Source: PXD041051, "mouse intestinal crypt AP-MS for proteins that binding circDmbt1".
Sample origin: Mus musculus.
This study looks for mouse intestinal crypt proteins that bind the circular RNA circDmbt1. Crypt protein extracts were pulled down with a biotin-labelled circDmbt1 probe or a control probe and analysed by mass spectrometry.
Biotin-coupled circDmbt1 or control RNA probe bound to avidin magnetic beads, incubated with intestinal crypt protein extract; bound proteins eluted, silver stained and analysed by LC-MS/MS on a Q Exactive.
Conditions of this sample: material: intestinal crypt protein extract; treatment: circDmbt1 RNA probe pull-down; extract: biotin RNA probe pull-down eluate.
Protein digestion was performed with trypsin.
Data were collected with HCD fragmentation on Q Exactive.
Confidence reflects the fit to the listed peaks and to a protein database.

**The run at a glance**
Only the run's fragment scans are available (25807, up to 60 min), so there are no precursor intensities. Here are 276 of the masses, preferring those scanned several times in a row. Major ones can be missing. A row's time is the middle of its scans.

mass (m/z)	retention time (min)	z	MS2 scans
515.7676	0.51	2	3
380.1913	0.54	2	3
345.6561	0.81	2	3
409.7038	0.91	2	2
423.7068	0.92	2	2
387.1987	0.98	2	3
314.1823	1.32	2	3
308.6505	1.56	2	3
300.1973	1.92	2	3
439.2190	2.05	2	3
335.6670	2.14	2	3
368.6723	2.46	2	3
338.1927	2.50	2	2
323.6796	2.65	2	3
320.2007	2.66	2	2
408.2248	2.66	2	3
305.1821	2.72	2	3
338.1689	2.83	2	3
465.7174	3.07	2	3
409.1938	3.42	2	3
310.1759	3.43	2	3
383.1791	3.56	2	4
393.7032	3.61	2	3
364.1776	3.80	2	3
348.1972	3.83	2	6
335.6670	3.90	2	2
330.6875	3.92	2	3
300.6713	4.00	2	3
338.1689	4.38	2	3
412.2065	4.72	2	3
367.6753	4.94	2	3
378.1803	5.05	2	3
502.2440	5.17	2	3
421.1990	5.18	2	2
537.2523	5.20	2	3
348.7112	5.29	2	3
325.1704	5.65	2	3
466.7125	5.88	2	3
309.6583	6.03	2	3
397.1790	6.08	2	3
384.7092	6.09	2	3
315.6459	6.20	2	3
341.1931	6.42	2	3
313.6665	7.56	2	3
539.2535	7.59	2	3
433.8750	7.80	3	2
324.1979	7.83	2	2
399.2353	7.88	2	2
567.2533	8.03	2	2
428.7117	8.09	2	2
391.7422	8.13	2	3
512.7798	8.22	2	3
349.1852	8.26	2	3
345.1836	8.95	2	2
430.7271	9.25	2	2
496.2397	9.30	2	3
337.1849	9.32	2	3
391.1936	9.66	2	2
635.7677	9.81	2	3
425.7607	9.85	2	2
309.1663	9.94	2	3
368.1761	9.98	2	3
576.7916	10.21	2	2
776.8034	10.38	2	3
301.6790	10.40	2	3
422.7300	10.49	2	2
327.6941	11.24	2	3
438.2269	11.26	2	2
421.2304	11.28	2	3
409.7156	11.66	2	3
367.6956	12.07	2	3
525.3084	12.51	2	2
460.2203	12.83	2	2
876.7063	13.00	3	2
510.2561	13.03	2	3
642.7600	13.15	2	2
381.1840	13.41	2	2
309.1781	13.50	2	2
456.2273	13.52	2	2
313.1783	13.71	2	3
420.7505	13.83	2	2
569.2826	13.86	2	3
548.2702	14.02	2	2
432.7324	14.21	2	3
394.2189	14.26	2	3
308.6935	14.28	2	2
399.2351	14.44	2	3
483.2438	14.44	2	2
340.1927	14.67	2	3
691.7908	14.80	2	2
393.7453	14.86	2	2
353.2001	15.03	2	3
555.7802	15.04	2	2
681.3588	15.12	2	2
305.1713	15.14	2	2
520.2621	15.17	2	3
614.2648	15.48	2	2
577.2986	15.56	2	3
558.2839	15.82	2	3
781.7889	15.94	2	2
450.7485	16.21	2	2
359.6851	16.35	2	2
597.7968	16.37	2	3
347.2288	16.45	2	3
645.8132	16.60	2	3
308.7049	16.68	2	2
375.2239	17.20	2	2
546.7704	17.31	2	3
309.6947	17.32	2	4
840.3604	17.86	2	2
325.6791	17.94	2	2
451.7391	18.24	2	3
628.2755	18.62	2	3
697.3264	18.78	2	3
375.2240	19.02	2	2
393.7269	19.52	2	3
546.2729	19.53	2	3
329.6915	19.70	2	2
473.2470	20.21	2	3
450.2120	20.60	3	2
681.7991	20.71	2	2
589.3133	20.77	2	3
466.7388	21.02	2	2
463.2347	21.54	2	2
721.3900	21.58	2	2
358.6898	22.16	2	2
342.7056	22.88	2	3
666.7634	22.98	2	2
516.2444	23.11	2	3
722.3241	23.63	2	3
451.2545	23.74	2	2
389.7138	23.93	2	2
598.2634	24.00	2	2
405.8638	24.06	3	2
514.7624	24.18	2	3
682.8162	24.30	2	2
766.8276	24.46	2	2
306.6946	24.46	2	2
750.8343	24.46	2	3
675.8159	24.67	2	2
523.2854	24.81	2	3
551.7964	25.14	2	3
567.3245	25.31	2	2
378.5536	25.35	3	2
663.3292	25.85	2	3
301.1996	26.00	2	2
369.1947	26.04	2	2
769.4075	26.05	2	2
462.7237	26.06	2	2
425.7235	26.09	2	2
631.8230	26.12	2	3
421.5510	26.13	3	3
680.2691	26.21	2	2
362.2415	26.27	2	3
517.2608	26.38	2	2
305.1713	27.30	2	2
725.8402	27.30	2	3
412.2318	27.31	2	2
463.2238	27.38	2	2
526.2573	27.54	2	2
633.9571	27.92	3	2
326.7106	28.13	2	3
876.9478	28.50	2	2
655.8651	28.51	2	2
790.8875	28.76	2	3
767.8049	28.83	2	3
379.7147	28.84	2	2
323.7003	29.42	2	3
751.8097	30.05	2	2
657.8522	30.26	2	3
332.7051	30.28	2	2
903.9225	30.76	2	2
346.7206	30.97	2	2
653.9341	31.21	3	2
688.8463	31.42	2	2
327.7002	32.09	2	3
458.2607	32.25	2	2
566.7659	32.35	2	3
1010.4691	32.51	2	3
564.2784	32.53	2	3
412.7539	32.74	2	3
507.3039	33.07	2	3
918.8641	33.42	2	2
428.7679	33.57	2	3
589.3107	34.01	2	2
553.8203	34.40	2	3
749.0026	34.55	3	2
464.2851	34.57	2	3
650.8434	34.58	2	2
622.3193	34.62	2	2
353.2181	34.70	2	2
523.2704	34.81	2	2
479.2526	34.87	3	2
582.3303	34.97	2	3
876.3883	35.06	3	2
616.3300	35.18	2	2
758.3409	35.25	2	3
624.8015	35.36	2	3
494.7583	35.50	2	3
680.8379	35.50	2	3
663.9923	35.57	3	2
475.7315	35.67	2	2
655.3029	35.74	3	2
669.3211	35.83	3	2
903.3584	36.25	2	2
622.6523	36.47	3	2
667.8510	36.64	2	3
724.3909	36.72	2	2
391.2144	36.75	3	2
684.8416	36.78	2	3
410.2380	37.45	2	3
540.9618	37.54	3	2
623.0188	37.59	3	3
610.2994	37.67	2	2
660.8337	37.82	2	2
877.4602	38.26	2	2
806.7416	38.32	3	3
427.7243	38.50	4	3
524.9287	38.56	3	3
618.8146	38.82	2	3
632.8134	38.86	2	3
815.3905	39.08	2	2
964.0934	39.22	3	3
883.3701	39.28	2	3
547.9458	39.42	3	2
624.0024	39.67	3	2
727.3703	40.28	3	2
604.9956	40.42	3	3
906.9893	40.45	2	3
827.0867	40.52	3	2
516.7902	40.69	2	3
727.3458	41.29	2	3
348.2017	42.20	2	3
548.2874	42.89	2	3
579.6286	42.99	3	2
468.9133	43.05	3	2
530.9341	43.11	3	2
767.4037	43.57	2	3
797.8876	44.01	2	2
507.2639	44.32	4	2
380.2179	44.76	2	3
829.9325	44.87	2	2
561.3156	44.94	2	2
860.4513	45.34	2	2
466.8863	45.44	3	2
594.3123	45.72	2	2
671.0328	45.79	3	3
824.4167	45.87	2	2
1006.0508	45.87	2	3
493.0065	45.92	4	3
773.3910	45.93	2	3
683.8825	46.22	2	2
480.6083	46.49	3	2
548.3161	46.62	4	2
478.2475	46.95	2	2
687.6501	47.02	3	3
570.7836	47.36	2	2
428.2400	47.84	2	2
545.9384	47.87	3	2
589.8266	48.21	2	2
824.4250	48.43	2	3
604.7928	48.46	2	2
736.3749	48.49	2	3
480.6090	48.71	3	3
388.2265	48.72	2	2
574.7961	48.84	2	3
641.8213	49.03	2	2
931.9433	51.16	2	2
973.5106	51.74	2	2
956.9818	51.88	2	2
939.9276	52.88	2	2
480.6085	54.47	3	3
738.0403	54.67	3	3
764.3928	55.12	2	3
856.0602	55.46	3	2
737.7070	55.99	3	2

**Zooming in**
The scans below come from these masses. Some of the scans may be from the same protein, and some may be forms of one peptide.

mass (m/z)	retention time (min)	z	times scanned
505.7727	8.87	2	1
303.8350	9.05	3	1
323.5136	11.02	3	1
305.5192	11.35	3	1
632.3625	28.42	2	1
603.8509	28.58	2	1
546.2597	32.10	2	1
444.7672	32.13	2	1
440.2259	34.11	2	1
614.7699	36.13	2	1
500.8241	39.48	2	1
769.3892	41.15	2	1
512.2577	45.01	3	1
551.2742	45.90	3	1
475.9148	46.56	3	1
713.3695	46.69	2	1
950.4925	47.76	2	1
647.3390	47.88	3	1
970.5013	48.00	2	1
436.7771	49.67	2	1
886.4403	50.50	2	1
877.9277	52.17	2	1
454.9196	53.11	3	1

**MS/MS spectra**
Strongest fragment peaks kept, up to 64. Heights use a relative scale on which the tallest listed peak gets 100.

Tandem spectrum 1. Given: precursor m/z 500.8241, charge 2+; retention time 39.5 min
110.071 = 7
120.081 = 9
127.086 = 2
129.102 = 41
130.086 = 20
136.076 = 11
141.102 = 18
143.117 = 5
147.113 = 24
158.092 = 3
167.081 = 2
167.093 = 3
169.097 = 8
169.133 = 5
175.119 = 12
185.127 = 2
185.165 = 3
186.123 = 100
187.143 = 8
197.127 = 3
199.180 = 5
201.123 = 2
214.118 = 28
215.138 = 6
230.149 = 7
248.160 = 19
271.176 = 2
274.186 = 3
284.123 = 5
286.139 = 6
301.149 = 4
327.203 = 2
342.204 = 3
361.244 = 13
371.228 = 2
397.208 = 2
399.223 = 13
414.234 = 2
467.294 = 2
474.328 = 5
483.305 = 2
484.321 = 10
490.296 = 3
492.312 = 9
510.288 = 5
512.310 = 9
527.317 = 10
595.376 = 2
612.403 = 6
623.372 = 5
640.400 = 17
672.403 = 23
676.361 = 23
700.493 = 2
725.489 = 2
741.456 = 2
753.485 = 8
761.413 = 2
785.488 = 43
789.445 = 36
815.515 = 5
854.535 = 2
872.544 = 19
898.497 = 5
Fragment matches: {"y1 +K": 147.113, "y2 +T": 248.160, "y3 +L": 361.244, "y4 +I": 474.328, "y6 +LL": 700.493, "y7 +D": 815.515, "y8 +G": 872.544, "b2 +KG": 186.123, "b3 +D": 301.149, "b4 +L": 414.234, "b5 +L": 527.317, "b6 +I": 640.400, "b7 +L": 753.485, "b8 +T": 854.535, "y1-H2O": 129.102, "y1-NH3": 130.086, "y2-H2O": 230.149, "b2-NH3": 169.097, "b3-NH3": 284.123, "b4-NH3": 397.208, "b5-NH3": 510.288, "b6-NH3": 623.372, "a6": 612.403, "a7": 725.489, "precursor-NH3++": 492.312, "int(LT-CO)": 187.143, "int(LT-H2O)": 197.127, "int(LT)": 215.138, "int(GDL)": 286.139, "int(DLL)": 342.204, "int(GDLL)": 399.223}
Proposed sequence: KGDLLILTK, 0.99
Protein: Unconventional myosin-VIIb (Myo7b, Q99MZ6)

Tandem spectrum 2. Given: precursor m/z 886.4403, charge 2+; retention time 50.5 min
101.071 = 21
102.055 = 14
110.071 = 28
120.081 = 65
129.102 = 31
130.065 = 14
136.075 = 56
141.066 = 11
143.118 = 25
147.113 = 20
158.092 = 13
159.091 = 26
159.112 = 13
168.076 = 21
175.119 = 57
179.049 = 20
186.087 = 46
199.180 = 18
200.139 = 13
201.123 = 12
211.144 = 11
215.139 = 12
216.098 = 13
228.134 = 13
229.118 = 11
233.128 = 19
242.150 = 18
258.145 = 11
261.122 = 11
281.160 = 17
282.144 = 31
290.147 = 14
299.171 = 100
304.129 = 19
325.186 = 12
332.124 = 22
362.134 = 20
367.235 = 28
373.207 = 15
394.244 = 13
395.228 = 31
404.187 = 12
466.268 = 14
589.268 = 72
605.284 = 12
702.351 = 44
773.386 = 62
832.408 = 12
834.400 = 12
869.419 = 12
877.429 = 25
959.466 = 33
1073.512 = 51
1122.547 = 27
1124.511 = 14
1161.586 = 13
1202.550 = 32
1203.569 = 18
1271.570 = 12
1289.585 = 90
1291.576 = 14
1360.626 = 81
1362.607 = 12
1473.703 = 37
Fragment matches: {"y1 +R": 175.119, "y2 +D": 290.147, "y3 +N": 404.187, "y5 +GQ": 589.268, "y6 +L": 702.351, "y7 +A": 773.386, "y8 +W": 959.466, "y9 +N": 1073.512, "y10 +E": 1202.550, "y11 +S": 1289.585, "y12 +A": 1360.626, "y13 +L": 1473.703, "b2 +QG": 186.087, "b3 +L": 299.171, "y11-H2O": 1271.570, "b2-H2O": 168.076, "b3-H2O": 281.160, "b3-NH3": 282.144, "b4-H2O": 394.244, "b4-NH3": 395.228, "b5-NH3": 466.268, "a1": 101.071, "a2": 158.092, "precursor-H2O++": 877.429, "int(ALG)": 242.150, "imm. E": 102.055, "imm. W": 159.091}
Proposed sequence: QGLLASENWALGQNDR, 0.99
Protein: Unconventional myosin-VIIb (Myo7b, Q99MZ6)

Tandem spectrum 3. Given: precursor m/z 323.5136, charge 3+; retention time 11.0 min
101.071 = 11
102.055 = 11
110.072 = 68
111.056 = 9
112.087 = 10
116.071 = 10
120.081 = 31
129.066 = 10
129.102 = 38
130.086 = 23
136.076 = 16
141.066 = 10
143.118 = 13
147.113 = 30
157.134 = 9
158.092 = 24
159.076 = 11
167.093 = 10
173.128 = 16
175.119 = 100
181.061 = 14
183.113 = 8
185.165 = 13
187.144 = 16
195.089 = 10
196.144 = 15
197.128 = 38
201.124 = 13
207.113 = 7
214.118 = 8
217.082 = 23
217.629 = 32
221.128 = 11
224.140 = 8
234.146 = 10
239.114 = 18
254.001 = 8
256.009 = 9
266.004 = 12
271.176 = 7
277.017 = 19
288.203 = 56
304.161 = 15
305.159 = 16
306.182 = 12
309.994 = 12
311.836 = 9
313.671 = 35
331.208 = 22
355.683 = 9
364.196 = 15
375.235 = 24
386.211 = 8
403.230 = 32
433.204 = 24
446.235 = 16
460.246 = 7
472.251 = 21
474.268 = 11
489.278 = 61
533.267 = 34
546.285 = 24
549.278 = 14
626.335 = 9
Fragment matches: {"y1 +R": 175.119, "y2 +I": 288.203, "y3 +S": 375.235, "y4 +N": 489.278, "y5 +H": 626.335, "y5++": 313.671, "y6++ +T": 364.196, "y1-NH3": 158.092, "y2-NH3": 271.176, "y4-NH3": 472.251, "y5-NH3++": 305.159, "y6-NH3++": 355.683, "b2-H2O": 224.140, "a1": 101.071, "imm. H": 110.072, "imm. R-NH3": 112.087}
Proposed sequence: QLTHNSIR, 0.99
Protein: Unconventional myosin-VIIb (Myo7b, Q99MZ6)

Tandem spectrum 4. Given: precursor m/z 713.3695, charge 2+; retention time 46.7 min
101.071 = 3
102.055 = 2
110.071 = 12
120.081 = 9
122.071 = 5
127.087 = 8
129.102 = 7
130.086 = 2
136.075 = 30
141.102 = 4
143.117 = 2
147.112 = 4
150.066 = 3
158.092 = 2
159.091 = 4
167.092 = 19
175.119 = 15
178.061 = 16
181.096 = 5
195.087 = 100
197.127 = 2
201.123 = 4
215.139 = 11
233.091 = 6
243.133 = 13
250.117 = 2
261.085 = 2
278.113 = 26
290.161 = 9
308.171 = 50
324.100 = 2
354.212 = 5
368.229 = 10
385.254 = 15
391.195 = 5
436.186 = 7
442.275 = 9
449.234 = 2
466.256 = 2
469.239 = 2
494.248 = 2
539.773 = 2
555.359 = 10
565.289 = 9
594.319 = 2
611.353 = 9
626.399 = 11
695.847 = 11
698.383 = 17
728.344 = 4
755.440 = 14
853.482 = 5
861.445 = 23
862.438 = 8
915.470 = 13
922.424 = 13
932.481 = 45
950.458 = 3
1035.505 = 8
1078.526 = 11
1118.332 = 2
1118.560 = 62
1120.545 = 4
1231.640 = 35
Fragment matches: {"y1 +R": 175.119, "y3 +PL": 385.254, "y5 +PE": 611.353, "y6 +S": 698.383, "y7 +Y": 861.445, "y8 +A": 932.481, "y9 +W": 1118.560, "y10 +L": 1231.640, "b2 +GH": 195.087, "b3 +L": 308.171, "b4 +W": 494.248, "b5 +A": 565.289, "b6 +Y": 728.344, "y1-NH3": 158.092, "y3-NH3": 368.229, "y5-NH3": 594.319, "b3-H2O": 290.161, "a2": 167.092, "a4": 466.256, "imm. E": 102.055, "imm. H": 110.071, "imm. Y": 136.075, "imm. W": 159.091}
Proposed sequence: GHLWAYSPEPLR, 0.99
Protein: Unconventional myosin-VIIb (Myo7b, Q99MZ6)

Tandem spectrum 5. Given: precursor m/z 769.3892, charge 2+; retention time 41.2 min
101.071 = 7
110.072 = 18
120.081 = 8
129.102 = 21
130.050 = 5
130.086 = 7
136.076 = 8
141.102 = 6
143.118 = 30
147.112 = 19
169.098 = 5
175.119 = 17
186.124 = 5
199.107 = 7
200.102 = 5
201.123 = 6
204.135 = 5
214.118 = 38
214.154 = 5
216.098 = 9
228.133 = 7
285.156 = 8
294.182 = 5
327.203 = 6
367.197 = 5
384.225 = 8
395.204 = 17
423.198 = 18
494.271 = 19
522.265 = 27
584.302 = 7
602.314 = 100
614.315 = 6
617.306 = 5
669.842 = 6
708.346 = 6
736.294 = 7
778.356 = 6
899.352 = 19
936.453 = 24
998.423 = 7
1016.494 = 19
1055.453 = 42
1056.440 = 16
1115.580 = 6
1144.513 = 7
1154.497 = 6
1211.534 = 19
Fragment matches: {"y1 +K": 147.112, "y6": 602.314, "y9 +WLD": 1016.494, "y10 +V": 1115.580, "b4": 423.198, "b5 +V": 522.265, "b6 +W": 708.346, "b8 +LD": 936.453, "y1-H2O": 129.102, "y1-NH3": 130.086, "y6-H2O": 584.302, "a2": 143.118, "a4": 395.204, "a5": 494.271, "imm. H": 110.072}
Proposed sequence: LGDHVWLDPPSSSK, 0.90
Protein: Unconventional myosin-VIIb (Myo7b, Q99MZ6)

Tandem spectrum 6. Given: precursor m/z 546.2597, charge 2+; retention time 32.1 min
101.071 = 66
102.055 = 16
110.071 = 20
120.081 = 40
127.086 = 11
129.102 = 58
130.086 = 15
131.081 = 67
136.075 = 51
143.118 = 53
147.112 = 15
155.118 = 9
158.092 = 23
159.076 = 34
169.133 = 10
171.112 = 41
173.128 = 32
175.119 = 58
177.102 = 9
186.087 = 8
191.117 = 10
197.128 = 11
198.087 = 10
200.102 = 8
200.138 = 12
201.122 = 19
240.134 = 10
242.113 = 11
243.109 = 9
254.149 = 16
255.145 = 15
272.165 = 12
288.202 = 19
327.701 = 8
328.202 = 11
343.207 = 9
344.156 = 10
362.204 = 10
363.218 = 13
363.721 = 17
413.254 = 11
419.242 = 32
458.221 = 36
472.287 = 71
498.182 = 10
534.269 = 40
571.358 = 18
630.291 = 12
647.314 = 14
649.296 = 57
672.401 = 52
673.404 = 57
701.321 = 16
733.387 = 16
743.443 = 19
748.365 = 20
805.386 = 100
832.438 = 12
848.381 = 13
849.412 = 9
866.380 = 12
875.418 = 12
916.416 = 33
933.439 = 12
Fragment matches: {"y1 +R": 175.119, "y2 +I": 288.202, "y3 +M": 419.242, "y4 +D": 534.269, "y5 +D": 649.296, "y6 +V": 748.365, "y7 +G": 805.386, "y8 +Q": 933.439, "b2 +SA": 159.076, "b4 +QG": 344.156, "y1-NH3": 158.092, "y8-NH3": 916.416, "y8-H2O++": 458.221, "a2": 131.081, "imm. Q": 101.071}
Proposed sequence: SAQGVDDMIR, 0.99
Protein: Unconventional myosin-VIIb (Myo7b, Q99MZ6)

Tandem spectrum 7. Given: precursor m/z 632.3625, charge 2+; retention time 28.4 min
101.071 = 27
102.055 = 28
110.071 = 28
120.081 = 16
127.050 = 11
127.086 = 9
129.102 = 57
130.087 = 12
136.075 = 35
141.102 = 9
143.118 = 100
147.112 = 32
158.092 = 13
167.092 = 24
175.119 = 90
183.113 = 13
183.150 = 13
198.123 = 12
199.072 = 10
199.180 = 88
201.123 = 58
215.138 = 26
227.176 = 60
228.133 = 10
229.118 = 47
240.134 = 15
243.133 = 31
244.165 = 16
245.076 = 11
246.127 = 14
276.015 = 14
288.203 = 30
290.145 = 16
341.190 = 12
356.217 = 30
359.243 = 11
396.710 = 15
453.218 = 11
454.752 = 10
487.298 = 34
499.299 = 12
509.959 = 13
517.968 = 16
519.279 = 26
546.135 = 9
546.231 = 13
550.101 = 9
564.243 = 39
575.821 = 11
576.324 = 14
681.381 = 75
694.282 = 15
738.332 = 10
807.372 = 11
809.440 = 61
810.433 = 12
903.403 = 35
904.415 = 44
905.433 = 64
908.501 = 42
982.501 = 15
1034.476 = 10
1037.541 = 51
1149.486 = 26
Fragment matches: {"y1 +R": 175.119, "y2 +L": 288.203, "y3 +A": 359.243, "y4 +Q": 487.298, "y5 +H[Carbamidomethyl]": 681.381, "y5++": 341.190, "y6 +Q": 809.440, "y7 +V": 908.501, "y7++": 454.752, "y8 +E": 1037.541, "y8++": 519.279, "y9++ +L": 575.821, "b2 +LL": 227.176, "b3 +E": 356.217, "y1-NH3": 158.092, "y6-NH3++": 396.710, "a2": 199.180, "imm. Q": 101.071, "imm. E": 102.055, "imm. H": 110.071, "y9++ isotope": 576.324}
Proposed sequence: LLEVQH[Carbamidomethyl]QALR, 0.90
Protein: Unconventional myosin-VIIb (Myo7b, Q99MZ6)

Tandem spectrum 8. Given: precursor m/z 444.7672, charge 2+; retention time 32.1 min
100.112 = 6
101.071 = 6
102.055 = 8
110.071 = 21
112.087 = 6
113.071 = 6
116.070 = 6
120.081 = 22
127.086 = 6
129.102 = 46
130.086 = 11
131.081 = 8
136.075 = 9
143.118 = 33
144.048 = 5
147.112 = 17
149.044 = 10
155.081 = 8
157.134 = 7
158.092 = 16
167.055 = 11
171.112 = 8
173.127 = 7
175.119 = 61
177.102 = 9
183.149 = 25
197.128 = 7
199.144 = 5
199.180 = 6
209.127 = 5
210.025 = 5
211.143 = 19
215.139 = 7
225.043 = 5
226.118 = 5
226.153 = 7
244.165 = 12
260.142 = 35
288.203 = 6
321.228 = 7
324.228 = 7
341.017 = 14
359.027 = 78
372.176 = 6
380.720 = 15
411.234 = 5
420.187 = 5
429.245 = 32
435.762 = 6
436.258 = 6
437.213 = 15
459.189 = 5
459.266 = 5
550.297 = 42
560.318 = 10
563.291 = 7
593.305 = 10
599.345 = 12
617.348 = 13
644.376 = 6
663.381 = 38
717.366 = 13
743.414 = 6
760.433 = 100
Fragment matches: {"y1 +R": 175.119, "y3 +FD": 437.213, "y4 +L": 550.297, "y5 +L": 663.381, "y6 +P": 760.433, "y6++": 380.720, "b2 +KP": 226.153, "y1-NH3": 158.092, "y3-NH3": 420.187, "y6-NH3": 743.414, "b2-NH3": 209.127, "b3-H2O": 321.228, "precursor-H2O++": 435.762, "precursor-NH3++": 436.258, "int(PLL)": 324.228, "imm. R-NH3": 112.087, "imm. F": 120.081}
Proposed sequence: KPLLFDR, 0.99
Protein: Unconventional myosin-VIIb (Myo7b, Q99MZ6)

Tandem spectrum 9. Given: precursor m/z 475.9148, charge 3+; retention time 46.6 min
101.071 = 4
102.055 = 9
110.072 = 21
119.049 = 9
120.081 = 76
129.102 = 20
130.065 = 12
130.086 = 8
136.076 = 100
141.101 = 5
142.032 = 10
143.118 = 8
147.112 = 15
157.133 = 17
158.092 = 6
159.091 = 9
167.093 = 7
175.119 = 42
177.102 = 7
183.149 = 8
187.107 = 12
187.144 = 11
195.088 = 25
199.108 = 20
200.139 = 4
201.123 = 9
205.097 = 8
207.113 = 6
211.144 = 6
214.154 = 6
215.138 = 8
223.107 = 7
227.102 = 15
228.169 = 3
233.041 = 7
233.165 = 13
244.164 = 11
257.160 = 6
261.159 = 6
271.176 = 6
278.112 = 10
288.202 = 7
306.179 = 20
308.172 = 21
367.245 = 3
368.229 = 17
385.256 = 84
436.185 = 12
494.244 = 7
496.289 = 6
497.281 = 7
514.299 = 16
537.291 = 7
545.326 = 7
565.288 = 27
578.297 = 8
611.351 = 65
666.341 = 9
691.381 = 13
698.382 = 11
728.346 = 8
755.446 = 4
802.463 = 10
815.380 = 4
The same neutral mass as scan 4, at another charge and at about the same time. Shared peaks include that scan's b2, b3, b5, b6, y1, y3, y5 and y6.
Fragment matches: {"y1 +R": 175.119, "y2 +L": 288.202, "y3 +P": 385.256, "y4 +E": 514.299, "y5 +P": 611.351, "y5++": 306.179, "y6 +S": 698.382, "b2 +GH": 195.088, "b3 +L": 308.172, "b5 +WA": 565.288, "b6 +Y": 728.346, "b7 +S": 815.380, "y1-NH3": 158.092, "y2-NH3": 271.176, "y3-H2O": 367.245, "y3-NH3": 368.229, "y4-H2O": 496.289, "a2": 167.093, "a5": 537.291, "int(PL-CO)": 183.149, "int(PE-CO)": 199.108, "int(PL)": 211.144, "int(PE)": 227.102, "imm. E": 102.055, "imm. H": 110.072, "imm. Y": 136.076, "imm. W": 159.091}
Proposed sequence: GHLWAYSPEPLR, 0.99
Protein: Unconventional myosin-VIIb (Myo7b, Q99MZ6)

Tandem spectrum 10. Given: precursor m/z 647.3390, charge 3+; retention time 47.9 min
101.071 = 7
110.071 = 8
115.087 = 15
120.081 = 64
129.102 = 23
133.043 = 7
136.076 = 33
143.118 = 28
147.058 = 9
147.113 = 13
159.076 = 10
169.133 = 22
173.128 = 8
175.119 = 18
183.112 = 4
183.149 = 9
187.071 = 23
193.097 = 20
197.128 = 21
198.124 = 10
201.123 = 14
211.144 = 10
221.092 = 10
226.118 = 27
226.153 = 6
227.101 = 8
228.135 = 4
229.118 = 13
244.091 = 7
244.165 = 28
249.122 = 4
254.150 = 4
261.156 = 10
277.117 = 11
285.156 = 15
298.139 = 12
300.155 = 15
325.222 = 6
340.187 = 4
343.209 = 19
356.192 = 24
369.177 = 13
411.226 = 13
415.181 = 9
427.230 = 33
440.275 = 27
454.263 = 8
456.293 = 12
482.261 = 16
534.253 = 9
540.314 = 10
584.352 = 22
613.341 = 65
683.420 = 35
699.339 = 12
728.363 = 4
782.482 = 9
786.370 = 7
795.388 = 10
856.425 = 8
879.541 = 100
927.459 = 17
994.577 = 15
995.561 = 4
Fragment matches: {"y1 +R": 175.119, "y5": 613.341, "y6 +D": 728.363, "y7 +Q": 856.425, "y8 +A": 927.459, "b2 +[Carbamidomethyl]-IN": 285.156, "b3 +A": 356.192, "b4 +A": 427.230, "b5 +I": 540.314, "a1": 143.118, "imm. Q": 101.071, "imm. F": 120.081}
Proposed sequence: [Carbamidomethyl]-INAAIFTPQAQDPQNVR, 0.70
Protein: Unconventional myosin-VIIb (Myo7b, Q99MZ6), if the peptide is right

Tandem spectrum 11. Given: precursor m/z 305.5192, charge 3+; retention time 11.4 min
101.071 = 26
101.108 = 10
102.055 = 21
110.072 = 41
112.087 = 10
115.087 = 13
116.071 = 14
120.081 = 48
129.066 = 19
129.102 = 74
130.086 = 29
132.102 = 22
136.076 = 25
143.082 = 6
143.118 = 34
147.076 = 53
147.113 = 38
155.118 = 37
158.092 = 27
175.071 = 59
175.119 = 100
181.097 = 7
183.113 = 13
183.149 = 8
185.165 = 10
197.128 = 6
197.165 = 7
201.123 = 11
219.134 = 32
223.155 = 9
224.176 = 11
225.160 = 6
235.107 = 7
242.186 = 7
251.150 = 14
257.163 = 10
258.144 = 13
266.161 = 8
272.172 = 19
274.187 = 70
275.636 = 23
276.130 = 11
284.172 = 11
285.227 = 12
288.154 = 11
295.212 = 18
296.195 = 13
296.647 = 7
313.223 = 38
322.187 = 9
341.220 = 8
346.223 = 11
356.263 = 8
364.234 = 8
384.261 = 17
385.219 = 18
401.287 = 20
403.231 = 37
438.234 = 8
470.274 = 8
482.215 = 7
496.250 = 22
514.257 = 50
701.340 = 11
Fragment matches: {"y1 +R": 175.119, "y2 +V": 274.187, "y3 +E": 403.231, "b2 +KL": 242.186, "b3 +A": 313.223, "b4 +A": 384.261, "y1-NH3": 158.092, "y2-NH3": 257.163, "y3-H2O": 385.219, "y4-NH3": 514.257, "b2-H2O": 224.176, "b2-NH3": 225.160, "b3-H2O": 295.212, "b3-NH3": 296.195, "a1": 101.108, "a3": 285.227, "a4": 356.263, "imm. Q": 101.071, "imm. E": 102.055, "imm. R-NH3": 112.087}
Proposed sequence: KLAAQEVR, 0.99
Protein: Unconventional myosin-VIIb (Myo7b, Q99MZ6)

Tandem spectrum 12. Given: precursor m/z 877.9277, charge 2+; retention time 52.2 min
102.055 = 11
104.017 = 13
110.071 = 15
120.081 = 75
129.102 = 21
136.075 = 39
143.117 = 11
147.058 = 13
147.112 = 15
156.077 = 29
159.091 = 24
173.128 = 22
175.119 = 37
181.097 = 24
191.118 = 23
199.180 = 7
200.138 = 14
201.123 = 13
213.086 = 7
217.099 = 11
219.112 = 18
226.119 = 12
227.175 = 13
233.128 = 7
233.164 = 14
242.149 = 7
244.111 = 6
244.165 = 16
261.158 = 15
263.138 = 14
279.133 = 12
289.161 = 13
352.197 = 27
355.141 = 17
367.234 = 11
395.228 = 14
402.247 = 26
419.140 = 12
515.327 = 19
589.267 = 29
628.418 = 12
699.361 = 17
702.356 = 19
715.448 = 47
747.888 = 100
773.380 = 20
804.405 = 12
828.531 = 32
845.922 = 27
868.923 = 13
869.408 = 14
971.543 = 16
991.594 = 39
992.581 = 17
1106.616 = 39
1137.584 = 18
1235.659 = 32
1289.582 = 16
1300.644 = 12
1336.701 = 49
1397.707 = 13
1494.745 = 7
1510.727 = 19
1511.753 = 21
Relative to scan 2, the neutral mass is about 17.03 Da lighter. Recurring here: that scan's y1, y5, y6 and y11.
Fragment matches: {"y1 +R": 175.119, "y5": 589.267, "y6 +L": 702.356, "y11": 1289.582, "b4": 395.228, "a4": 367.234, "precursor-H2O++": 868.923, "precursor-NH3++": 869.408, "imm. E": 102.055, "imm. W": 159.091}
Proposed sequence: [Gln->pyro-Glu]-QGLLASENWALGQNDR, 0.90
Protein: Unconventional myosin-VIIb (Myo7b, Q99MZ6)

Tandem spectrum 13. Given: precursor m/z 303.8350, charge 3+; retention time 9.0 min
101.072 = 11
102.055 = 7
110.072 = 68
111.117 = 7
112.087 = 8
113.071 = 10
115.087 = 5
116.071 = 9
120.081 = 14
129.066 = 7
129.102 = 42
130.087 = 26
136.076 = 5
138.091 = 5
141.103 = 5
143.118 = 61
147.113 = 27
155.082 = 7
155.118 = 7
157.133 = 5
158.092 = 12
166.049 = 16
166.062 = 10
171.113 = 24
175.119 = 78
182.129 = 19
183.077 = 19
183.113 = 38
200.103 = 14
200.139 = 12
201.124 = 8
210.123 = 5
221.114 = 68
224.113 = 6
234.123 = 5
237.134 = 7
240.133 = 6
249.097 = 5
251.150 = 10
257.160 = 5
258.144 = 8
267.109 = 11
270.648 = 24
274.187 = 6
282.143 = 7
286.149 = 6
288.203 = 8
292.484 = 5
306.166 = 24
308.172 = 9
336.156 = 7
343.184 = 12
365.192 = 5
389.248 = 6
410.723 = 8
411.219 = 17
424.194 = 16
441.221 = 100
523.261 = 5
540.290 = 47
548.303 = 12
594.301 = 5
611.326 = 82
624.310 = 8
Fragment matches: {"y1 +R": 175.119, "y3 +HE": 441.221, "y3++": 221.114, "y4 +V": 540.290, "y4++": 270.648, "y5 +A": 611.326, "y5++": 306.166, "b2 +AQ": 200.103, "y1-NH3": 158.092, "y2-H2O": 286.149, "y3-NH3": 424.194, "y4-NH3": 523.261, "y5-NH3": 594.301, "y7-H2O++": 410.723, "y7-NH3++": 411.219, "b2-NH3": 183.077, "b3-NH3": 282.143, "int(VA-CO)": 143.118, "int(VA)": 171.113, "int(VH)": 237.134, "int(HE-H2O)": 249.097, "int(HE)": 267.109, "int(AVH)": 308.172, "imm. Q": 101.072, "imm. E": 102.055, "imm. H": 110.072, "imm. R-NH3": 112.087}
Proposed sequence: AQVAVHER, 0.98
Protein: Unconventional myosin-VIIb (Myo7b, Q99MZ6)

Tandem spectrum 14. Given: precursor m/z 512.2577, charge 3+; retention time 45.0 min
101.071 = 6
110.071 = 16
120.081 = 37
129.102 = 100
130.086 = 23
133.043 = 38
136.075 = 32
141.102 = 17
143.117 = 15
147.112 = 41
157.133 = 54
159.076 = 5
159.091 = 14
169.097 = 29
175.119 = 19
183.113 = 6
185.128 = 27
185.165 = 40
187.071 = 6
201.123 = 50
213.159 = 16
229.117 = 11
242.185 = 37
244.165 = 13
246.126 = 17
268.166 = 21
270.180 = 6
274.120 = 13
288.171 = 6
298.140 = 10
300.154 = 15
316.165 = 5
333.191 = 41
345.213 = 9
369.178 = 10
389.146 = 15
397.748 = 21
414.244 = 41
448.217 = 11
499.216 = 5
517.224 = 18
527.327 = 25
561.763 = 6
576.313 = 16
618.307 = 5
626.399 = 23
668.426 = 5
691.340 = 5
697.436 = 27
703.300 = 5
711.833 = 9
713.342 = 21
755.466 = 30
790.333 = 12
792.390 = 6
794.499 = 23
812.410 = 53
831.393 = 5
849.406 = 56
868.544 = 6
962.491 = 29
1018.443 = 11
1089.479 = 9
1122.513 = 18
Fragment matches: {"y1 +K": 147.112, "y2 +W": 333.191, "y3 +D": 448.217, "y4 +K": 576.313, "y5 +D": 691.340, "y6 +T": 792.390, "y7 +G": 849.406, "y8 +L": 962.491, "y9 +C[Carbamidomethyl]": 1122.513, "y9++": 561.763, "y10++ +L": 618.307, "b2 +IA": 185.128, "b3 +D": 300.154, "y1-H2O": 129.102, "y1-NH3": 130.086, "y2-NH3": 316.165, "y7-H2O": 831.393, "a2": 157.133, "int(DLC[Carbamidomethyl])": 389.146, "imm. C(cam)": 133.043, "imm. W": 159.091}
Proposed sequence: IADLC[Carbamidomethyl]LGTDKDWK, 0.99
Protein: Unconventional myosin-VIIb (Myo7b, Q99MZ6)

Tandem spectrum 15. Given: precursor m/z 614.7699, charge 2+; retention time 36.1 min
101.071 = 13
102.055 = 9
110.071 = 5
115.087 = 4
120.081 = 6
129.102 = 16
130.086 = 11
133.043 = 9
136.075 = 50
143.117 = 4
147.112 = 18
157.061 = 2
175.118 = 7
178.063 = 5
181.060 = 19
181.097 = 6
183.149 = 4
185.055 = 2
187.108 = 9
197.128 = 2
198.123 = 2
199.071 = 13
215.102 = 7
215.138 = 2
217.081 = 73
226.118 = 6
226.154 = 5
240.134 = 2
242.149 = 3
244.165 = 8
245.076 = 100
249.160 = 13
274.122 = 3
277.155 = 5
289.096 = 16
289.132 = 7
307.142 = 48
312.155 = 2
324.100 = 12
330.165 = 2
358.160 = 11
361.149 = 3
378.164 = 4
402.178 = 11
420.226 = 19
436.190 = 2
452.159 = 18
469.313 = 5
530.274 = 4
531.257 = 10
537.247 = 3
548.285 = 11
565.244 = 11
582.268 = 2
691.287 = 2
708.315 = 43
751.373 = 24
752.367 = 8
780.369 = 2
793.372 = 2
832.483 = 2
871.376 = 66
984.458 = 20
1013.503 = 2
Fragment matches: {"y1 +K": 147.112, "y2 +C[Carbamidomethyl]": 307.142, "y3 +I": 420.226, "y4 +Q": 548.285, "y5 +C[Carbamidomethyl]": 708.315, "y6 +Y": 871.376, "y6++": 436.190, "y7 +I": 984.458, "b2 +DE": 245.076, "b3 +I": 358.160, "y1-H2O": 129.102, "y1-NH3": 130.086, "y2-H2O": 289.132, "y4-H2O": 530.274, "y4-NH3": 531.257, "y5-NH3": 691.287, "a2": 217.081, "a3": 330.165, "int(QI)": 242.149, "int(IY-CO)": 249.160, "int(IC[Carbamidomethyl])": 274.122, "int(IY)": 277.155, "int(C[Carbamidomethyl]Q)": 289.096, "int(YC[Carbamidomethyl])": 324.100, "int(C[Carbamidomethyl]QI)": 402.178, "int(YC[Carbamidomethyl]Q)": 452.159, "int(IYC[Carbamidomethyl]Q)": 565.244, "imm. Q": 101.071, "imm. E": 102.055, "imm. C(cam)": 133.043, "imm. Y": 136.075}
Proposed sequence: DEIYC[Carbamidomethyl]QIC[Carbamidomethyl]K, 0.99
Protein: Unconventional myosin-VIIb (Myo7b, Q99MZ6)

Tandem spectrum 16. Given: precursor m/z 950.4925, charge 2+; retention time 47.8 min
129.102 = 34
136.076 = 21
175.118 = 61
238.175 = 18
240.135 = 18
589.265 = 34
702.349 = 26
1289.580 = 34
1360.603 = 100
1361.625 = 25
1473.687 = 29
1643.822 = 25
Relative to scan 2, the neutral mass is about 128.10 Da heavier. Shared peaks include that scan's y1, y5, y6, y11, y12 and y13.
Fragment matches: {"y1 +R": 175.118, "y5": 589.265, "y6 +L": 702.349, "y11": 1289.580, "y12 +A": 1360.603, "y13 +L": 1473.687, "y15 +GL": 1643.822, "b2-NH3": 240.135}
Proposed sequence: KQGLLASENWALGQNDR, 0.90
Protein: Unconventional myosin-VIIb (Myo7b, Q99MZ6)

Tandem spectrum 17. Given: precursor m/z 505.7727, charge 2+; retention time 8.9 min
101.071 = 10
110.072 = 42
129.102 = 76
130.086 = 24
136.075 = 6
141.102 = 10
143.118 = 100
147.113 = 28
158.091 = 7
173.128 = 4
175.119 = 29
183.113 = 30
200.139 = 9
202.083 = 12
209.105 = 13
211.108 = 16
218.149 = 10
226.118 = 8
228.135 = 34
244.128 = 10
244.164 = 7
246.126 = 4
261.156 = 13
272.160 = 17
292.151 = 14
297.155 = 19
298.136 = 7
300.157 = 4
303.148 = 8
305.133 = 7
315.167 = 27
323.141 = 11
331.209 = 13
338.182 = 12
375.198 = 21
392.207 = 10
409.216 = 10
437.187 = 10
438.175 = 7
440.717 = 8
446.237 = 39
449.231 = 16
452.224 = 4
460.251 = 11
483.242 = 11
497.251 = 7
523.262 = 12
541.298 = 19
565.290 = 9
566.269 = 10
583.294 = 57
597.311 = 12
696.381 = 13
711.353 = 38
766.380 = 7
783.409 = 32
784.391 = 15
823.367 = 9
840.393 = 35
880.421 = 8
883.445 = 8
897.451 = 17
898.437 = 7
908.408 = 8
Fragment matches: {"y1 +K": 147.113, "y2 +N": 261.156, "y3 +N": 375.198, "y4 +A": 446.237, "y5 +H": 583.294, "y5++": 292.151, "y6 +I": 696.381, "y7 +S": 783.409, "y7++": 392.207, "y8 +N": 897.451, "y8++": 449.231, "b2 +LN": 228.135, "b3 +S": 315.167, "y1-H2O": 129.102, "y1-NH3": 130.086, "y2-NH3": 244.128, "y5-NH3": 566.269, "y7-NH3": 766.380, "y8-NH3": 880.421, "y8-NH3++": 440.717, "b2-NH3": 211.108, "b3-H2O": 297.155, "b3-NH3": 298.136, "a2": 200.139, "int(NS)": 202.083, "int(HA)": 209.105, "int(SIH)": 338.182, "int(HANN)": 437.187, "int(NSIH)": 452.224, "imm. H": 110.072}
Proposed sequence: LNSIHANNK, 0.99
Protein: Unconventional myosin-VIIb (Myo7b, Q99MZ6)

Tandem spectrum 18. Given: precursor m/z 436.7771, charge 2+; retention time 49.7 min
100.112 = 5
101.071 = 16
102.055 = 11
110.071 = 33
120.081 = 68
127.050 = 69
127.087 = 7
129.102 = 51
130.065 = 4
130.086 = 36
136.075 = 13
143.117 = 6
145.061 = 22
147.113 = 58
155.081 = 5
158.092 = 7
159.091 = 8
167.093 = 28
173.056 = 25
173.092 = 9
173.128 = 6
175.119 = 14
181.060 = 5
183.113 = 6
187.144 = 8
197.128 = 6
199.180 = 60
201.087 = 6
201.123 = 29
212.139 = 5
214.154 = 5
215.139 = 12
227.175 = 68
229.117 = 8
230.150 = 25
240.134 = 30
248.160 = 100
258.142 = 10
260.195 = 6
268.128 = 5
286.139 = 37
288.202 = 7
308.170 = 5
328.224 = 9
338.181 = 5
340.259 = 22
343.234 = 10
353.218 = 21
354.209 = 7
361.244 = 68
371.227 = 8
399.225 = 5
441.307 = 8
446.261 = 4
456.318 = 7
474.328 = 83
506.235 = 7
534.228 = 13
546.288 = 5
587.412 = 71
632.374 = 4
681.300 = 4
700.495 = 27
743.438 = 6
Compared with scan 1, the neutral mass is about 128.09 Da lighter. Recurring here: scan 1's y1, y2, y3, y4 and y6. Moved by the same mass: that scan's b3 to 173.056 (b2 here), b4 to 286.139 (b3 here), b5 to 399.225 (b4 here).
Fragment matches: {"y1 +K": 147.113, "y2 +T": 248.160, "y3 +L": 361.244, "y4 +I": 474.328, "y5 +L": 587.412, "y6 +L": 700.495, "b2 +GD": 173.056, "b3 +L": 286.139, "b4 +L": 399.225, "y1-H2O": 129.102, "y1-NH3": 130.086, "y2-H2O": 230.150, "y3-H2O": 343.234, "y4-H2O": 456.318, "b3-H2O": 268.128, "a2": 145.061, "a3": 258.142, "a4": 371.227, "int(LT-CO)": 187.144, "int(LT-H2O)": 197.128, "int(LL-CO)": 199.180, "int(DL-CO)": 201.123, "int(LT)": 215.139, "int(LL)": 227.175, "int(DL)": 229.117, "int(ILT)": 328.224, "int(LLI)": 340.259, "int(LILT)": 441.307}
Proposed sequence: GDLLILTK, 0.99
Protein: Unconventional myosin-VIIb (Myo7b, Q99MZ6)

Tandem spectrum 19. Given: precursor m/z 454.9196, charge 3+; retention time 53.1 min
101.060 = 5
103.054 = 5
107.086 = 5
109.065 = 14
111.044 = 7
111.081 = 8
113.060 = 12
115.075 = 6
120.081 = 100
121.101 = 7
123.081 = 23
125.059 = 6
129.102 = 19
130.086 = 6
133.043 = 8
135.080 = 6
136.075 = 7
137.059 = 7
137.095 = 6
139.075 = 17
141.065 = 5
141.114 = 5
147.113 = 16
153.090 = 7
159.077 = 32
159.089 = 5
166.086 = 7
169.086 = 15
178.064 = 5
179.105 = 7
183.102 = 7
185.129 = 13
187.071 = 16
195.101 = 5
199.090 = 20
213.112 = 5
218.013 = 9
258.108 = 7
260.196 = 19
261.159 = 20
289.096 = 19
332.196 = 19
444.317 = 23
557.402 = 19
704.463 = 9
Fragment matches: {"y1 +K": 147.113, "y2 +L": 260.196, "y4 +AI": 444.317, "y5 +L": 557.402, "y6 +F": 704.463, "b2 +DA": 187.071, "b3 +A": 258.108, "y1-H2O": 129.102, "y1-NH3": 130.086, "a2": 159.077, "int(LA)": 185.129, "int(IF)": 261.159, "int(C[Carbamidomethyl]Q)": 289.096, "int(FLA)": 332.196, "imm. F": 120.081, "imm. C(cam)": 133.043}
Proposed sequence: DAAC[Carbamidomethyl]QIFLAILK, 0.99
Protein: Unconventional myosin-VIIb (Myo7b, Q99MZ6)

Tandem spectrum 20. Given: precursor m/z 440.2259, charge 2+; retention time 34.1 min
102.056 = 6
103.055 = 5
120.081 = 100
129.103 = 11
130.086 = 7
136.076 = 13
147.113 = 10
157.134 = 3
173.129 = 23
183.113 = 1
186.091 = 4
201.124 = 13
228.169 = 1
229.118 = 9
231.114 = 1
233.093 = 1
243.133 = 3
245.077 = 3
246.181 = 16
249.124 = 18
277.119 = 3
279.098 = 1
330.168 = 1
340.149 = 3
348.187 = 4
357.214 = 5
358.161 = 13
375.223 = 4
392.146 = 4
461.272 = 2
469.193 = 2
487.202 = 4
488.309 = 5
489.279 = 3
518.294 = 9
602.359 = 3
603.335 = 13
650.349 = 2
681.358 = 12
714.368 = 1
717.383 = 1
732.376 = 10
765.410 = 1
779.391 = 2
Fragment matches: {"y1 +K": 147.113, "y2 +V": 246.181, "y3 +E": 375.223, "y4 +L": 488.309, "y5 +D": 603.335, "y6 +E": 732.376, "b2 +FE": 277.119, "b3 +D": 392.146, "y1-H2O": 129.103, "y1-NH3": 130.086, "y2-H2O": 228.169, "y3-H2O": 357.214, "y6-H2O": 714.368, "a2": 249.124, "int(DL-CO)": 201.124, "int(DL)": 229.118, "int(LE)": 243.133, "int(ED)": 245.077, "int(EDL-H2O)": 340.149, "int(EDL)": 358.161, "int(EDLE)": 487.202, "imm. E": 102.056, "imm. F": 120.081}
Proposed sequence: FEDLEVK, 0.99
Protein: Unconventional myosin-VIIb (Myo7b, Q99MZ6)

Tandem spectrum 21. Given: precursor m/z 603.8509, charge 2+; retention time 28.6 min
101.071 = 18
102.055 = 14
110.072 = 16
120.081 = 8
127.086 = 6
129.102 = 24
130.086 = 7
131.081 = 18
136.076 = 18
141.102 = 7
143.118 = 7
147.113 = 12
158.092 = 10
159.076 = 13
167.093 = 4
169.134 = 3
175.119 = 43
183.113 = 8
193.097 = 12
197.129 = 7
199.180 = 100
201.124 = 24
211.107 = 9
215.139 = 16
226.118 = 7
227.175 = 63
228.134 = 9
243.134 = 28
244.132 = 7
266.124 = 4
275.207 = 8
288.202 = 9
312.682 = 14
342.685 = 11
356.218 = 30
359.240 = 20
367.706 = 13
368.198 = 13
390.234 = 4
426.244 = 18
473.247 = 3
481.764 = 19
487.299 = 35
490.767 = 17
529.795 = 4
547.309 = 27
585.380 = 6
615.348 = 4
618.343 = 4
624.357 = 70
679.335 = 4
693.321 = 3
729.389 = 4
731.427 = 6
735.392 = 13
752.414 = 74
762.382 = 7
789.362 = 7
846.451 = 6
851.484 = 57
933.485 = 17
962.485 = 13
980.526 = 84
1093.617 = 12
Relative to scan 7, this peptide measures about 57.02 Da lighter. Shared peaks include that scan's b2, b3, y1, y2, y3 and y4. Moved by the same mass, divided by the ion's charge: that scan's y5 to 624.357, y5++ to 312.682, y6 to 752.414, y7 to 851.484, y7++ to 426.244.
Fragment matches: {"y1 +R": 175.119, "y2 +L": 288.202, "y3 +A": 359.240, "y4 +Q": 487.299, "y5 +H": 624.357, "y5++": 312.682, "y6 +Q": 752.414, "y7 +V": 851.484, "y7++": 426.244, "y8 +E": 980.526, "y8++": 490.767, "y9 +L": 1093.617, "y9++": 547.309, "b2 +LL": 227.175, "b3 +E": 356.218, "y1-NH3": 158.092, "y6-NH3": 735.392, "y6-NH3++": 368.198, "y8-H2O++": 481.764, "a2": 199.180, "int(LE-CO)": 215.139, "int(VQ)": 228.134, "int(LE)": 243.134, "int(QH)": 266.124, "imm. Q": 101.071, "imm. E": 102.055, "imm. H": 110.072}
Proposed sequence: LLEVQHQALR, 0.99
Protein: Unconventional myosin-VIIb (Myo7b, Q99MZ6)

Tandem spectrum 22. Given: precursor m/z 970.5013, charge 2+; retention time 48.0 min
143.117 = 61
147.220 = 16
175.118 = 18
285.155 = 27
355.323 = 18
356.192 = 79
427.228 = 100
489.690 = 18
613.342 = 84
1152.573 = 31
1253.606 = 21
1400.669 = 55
Fragment matches: {"y1 +R": 175.118, "y5": 613.342, "y10": 1152.573, "y11 +T": 1253.606, "b2 +[Carbamidomethyl]-IN": 285.155, "b3 +A": 356.192, "b4 +A": 427.228, "a1": 143.117}
Proposed sequence: [Carbamidomethyl]-INAAIFTPQAQDPQNVR, 0.70
Protein: Unconventional myosin-VIIb (Myo7b, Q99MZ6), if the peptide is right

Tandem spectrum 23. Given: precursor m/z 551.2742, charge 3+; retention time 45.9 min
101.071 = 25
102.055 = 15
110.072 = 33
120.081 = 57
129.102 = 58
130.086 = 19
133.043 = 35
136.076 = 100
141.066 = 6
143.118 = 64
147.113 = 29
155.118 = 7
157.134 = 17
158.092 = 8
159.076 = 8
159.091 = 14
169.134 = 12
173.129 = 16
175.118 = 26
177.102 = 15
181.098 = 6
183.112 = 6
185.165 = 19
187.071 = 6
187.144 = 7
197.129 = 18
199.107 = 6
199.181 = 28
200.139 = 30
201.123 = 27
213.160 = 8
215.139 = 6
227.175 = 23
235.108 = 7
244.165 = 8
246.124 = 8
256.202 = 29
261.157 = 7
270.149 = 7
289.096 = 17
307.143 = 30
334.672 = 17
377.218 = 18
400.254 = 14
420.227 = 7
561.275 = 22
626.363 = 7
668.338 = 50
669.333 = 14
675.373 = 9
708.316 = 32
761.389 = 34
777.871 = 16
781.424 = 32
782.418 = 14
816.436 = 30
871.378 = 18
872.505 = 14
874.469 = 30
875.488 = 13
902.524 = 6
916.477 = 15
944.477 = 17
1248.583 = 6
Relative to scan 15, the neutral mass is about 423.28 Da heavier. Shared peaks include scan 15's y1, y2, y3, y5 and y6. Moved by the same mass: scan 15's b2 to 668.338 (b6 here), b3 to 781.424 (b7 here).
Fragment matches: {"y1 +K": 147.113, "y2 +C[Carbamidomethyl]": 307.143, "y3 +I": 420.227, "y5 +C[Carbamidomethyl]Q": 708.316, "y6 +Y": 871.378, "y12++": 777.871, "b5++": 270.149, "b6 +E": 668.338, "b6++": 334.672, "b7 +I": 781.424, "b8 +Y": 944.477, "y1-H2O": 129.102, "y1-NH3": 130.086, "imm. Q": 101.071, "imm. E": 102.055, "imm. C(cam)": 133.043, "imm. Y": 136.076}
Proposed sequence: PGLRDEIYC[Carbamidomethyl]QIC[Carbamidomethyl]K, 0.90
Protein: Unconventional myosin-VIIb (Myo7b, Q99MZ6)

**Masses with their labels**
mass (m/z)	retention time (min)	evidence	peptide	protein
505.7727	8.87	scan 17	LNSIHANNK	Myo7b
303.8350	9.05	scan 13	AQVAVHER	Myo7b
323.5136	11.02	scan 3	QLTHNSIR	Myo7b
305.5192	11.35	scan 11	KLAAQEVR	Myo7b
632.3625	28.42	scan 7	LLEVQH[Carbamidomethyl]QALR	Myo7b
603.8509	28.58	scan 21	LLEVQHQALR	Myo7b
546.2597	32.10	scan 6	SAQGVDDMIR	Myo7b
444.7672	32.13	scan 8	KPLLFDR	Myo7b
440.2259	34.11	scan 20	FEDLEVK	Myo7b
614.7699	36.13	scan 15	DEIYC[Carbamidomethyl]QIC[Carbamidomethyl]K	Myo7b
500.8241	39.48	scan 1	KGDLLILTK	Myo7b
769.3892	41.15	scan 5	LGDHVWLDPPSSSK	Myo7b
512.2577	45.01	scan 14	IADLC[Carbamidomethyl]LGTDKDWK	Myo7b
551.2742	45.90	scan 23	PGLRDEIYC[Carbamidomethyl]QIC[Carbamidomethyl]K	Myo7b
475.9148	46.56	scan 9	GHLWAYSPEPLR	Myo7b
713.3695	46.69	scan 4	GHLWAYSPEPLR	Myo7b
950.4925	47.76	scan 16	KQGLLASENWALGQNDR	Myo7b
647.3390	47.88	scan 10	[Carbamidomethyl]-INAAIFTPQAQDPQNVR (uncertain)	Myo7b, if the peptide is right
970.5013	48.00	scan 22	[Carbamidomethyl]-INAAIFTPQAQDPQNVR (uncertain)	Myo7b, if the peptide is right
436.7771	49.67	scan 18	GDLLILTK	Myo7b
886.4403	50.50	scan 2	QGLLASENWALGQNDR	Myo7b
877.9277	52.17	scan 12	[Gln->pyro-Glu]-QGLLASENWALGQNDR	Myo7b
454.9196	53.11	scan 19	DAAC[Carbamidomethyl]QIFLAILK	Myo7b

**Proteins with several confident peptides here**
- Scans 1, 2, 3, 4, 5, 6, 7, 8, 9, 11, 12, 13, 14, 15, 16, 17, 18, 19, 20, 21 and 23: 18 peptides of Unconventional myosin-VIIb (Myo7b, Q99MZ6). These scans cover residues 6-19, 63-72, 358-367, 528-536, 662-668, 727-739, 893-900, 937-943, 1101-1113, 1522-1547, 1584-1591, 1636-1647, 1662-1673 and 1714-1721 of its 2113 residues. Scans 10 and 22 may belong here too.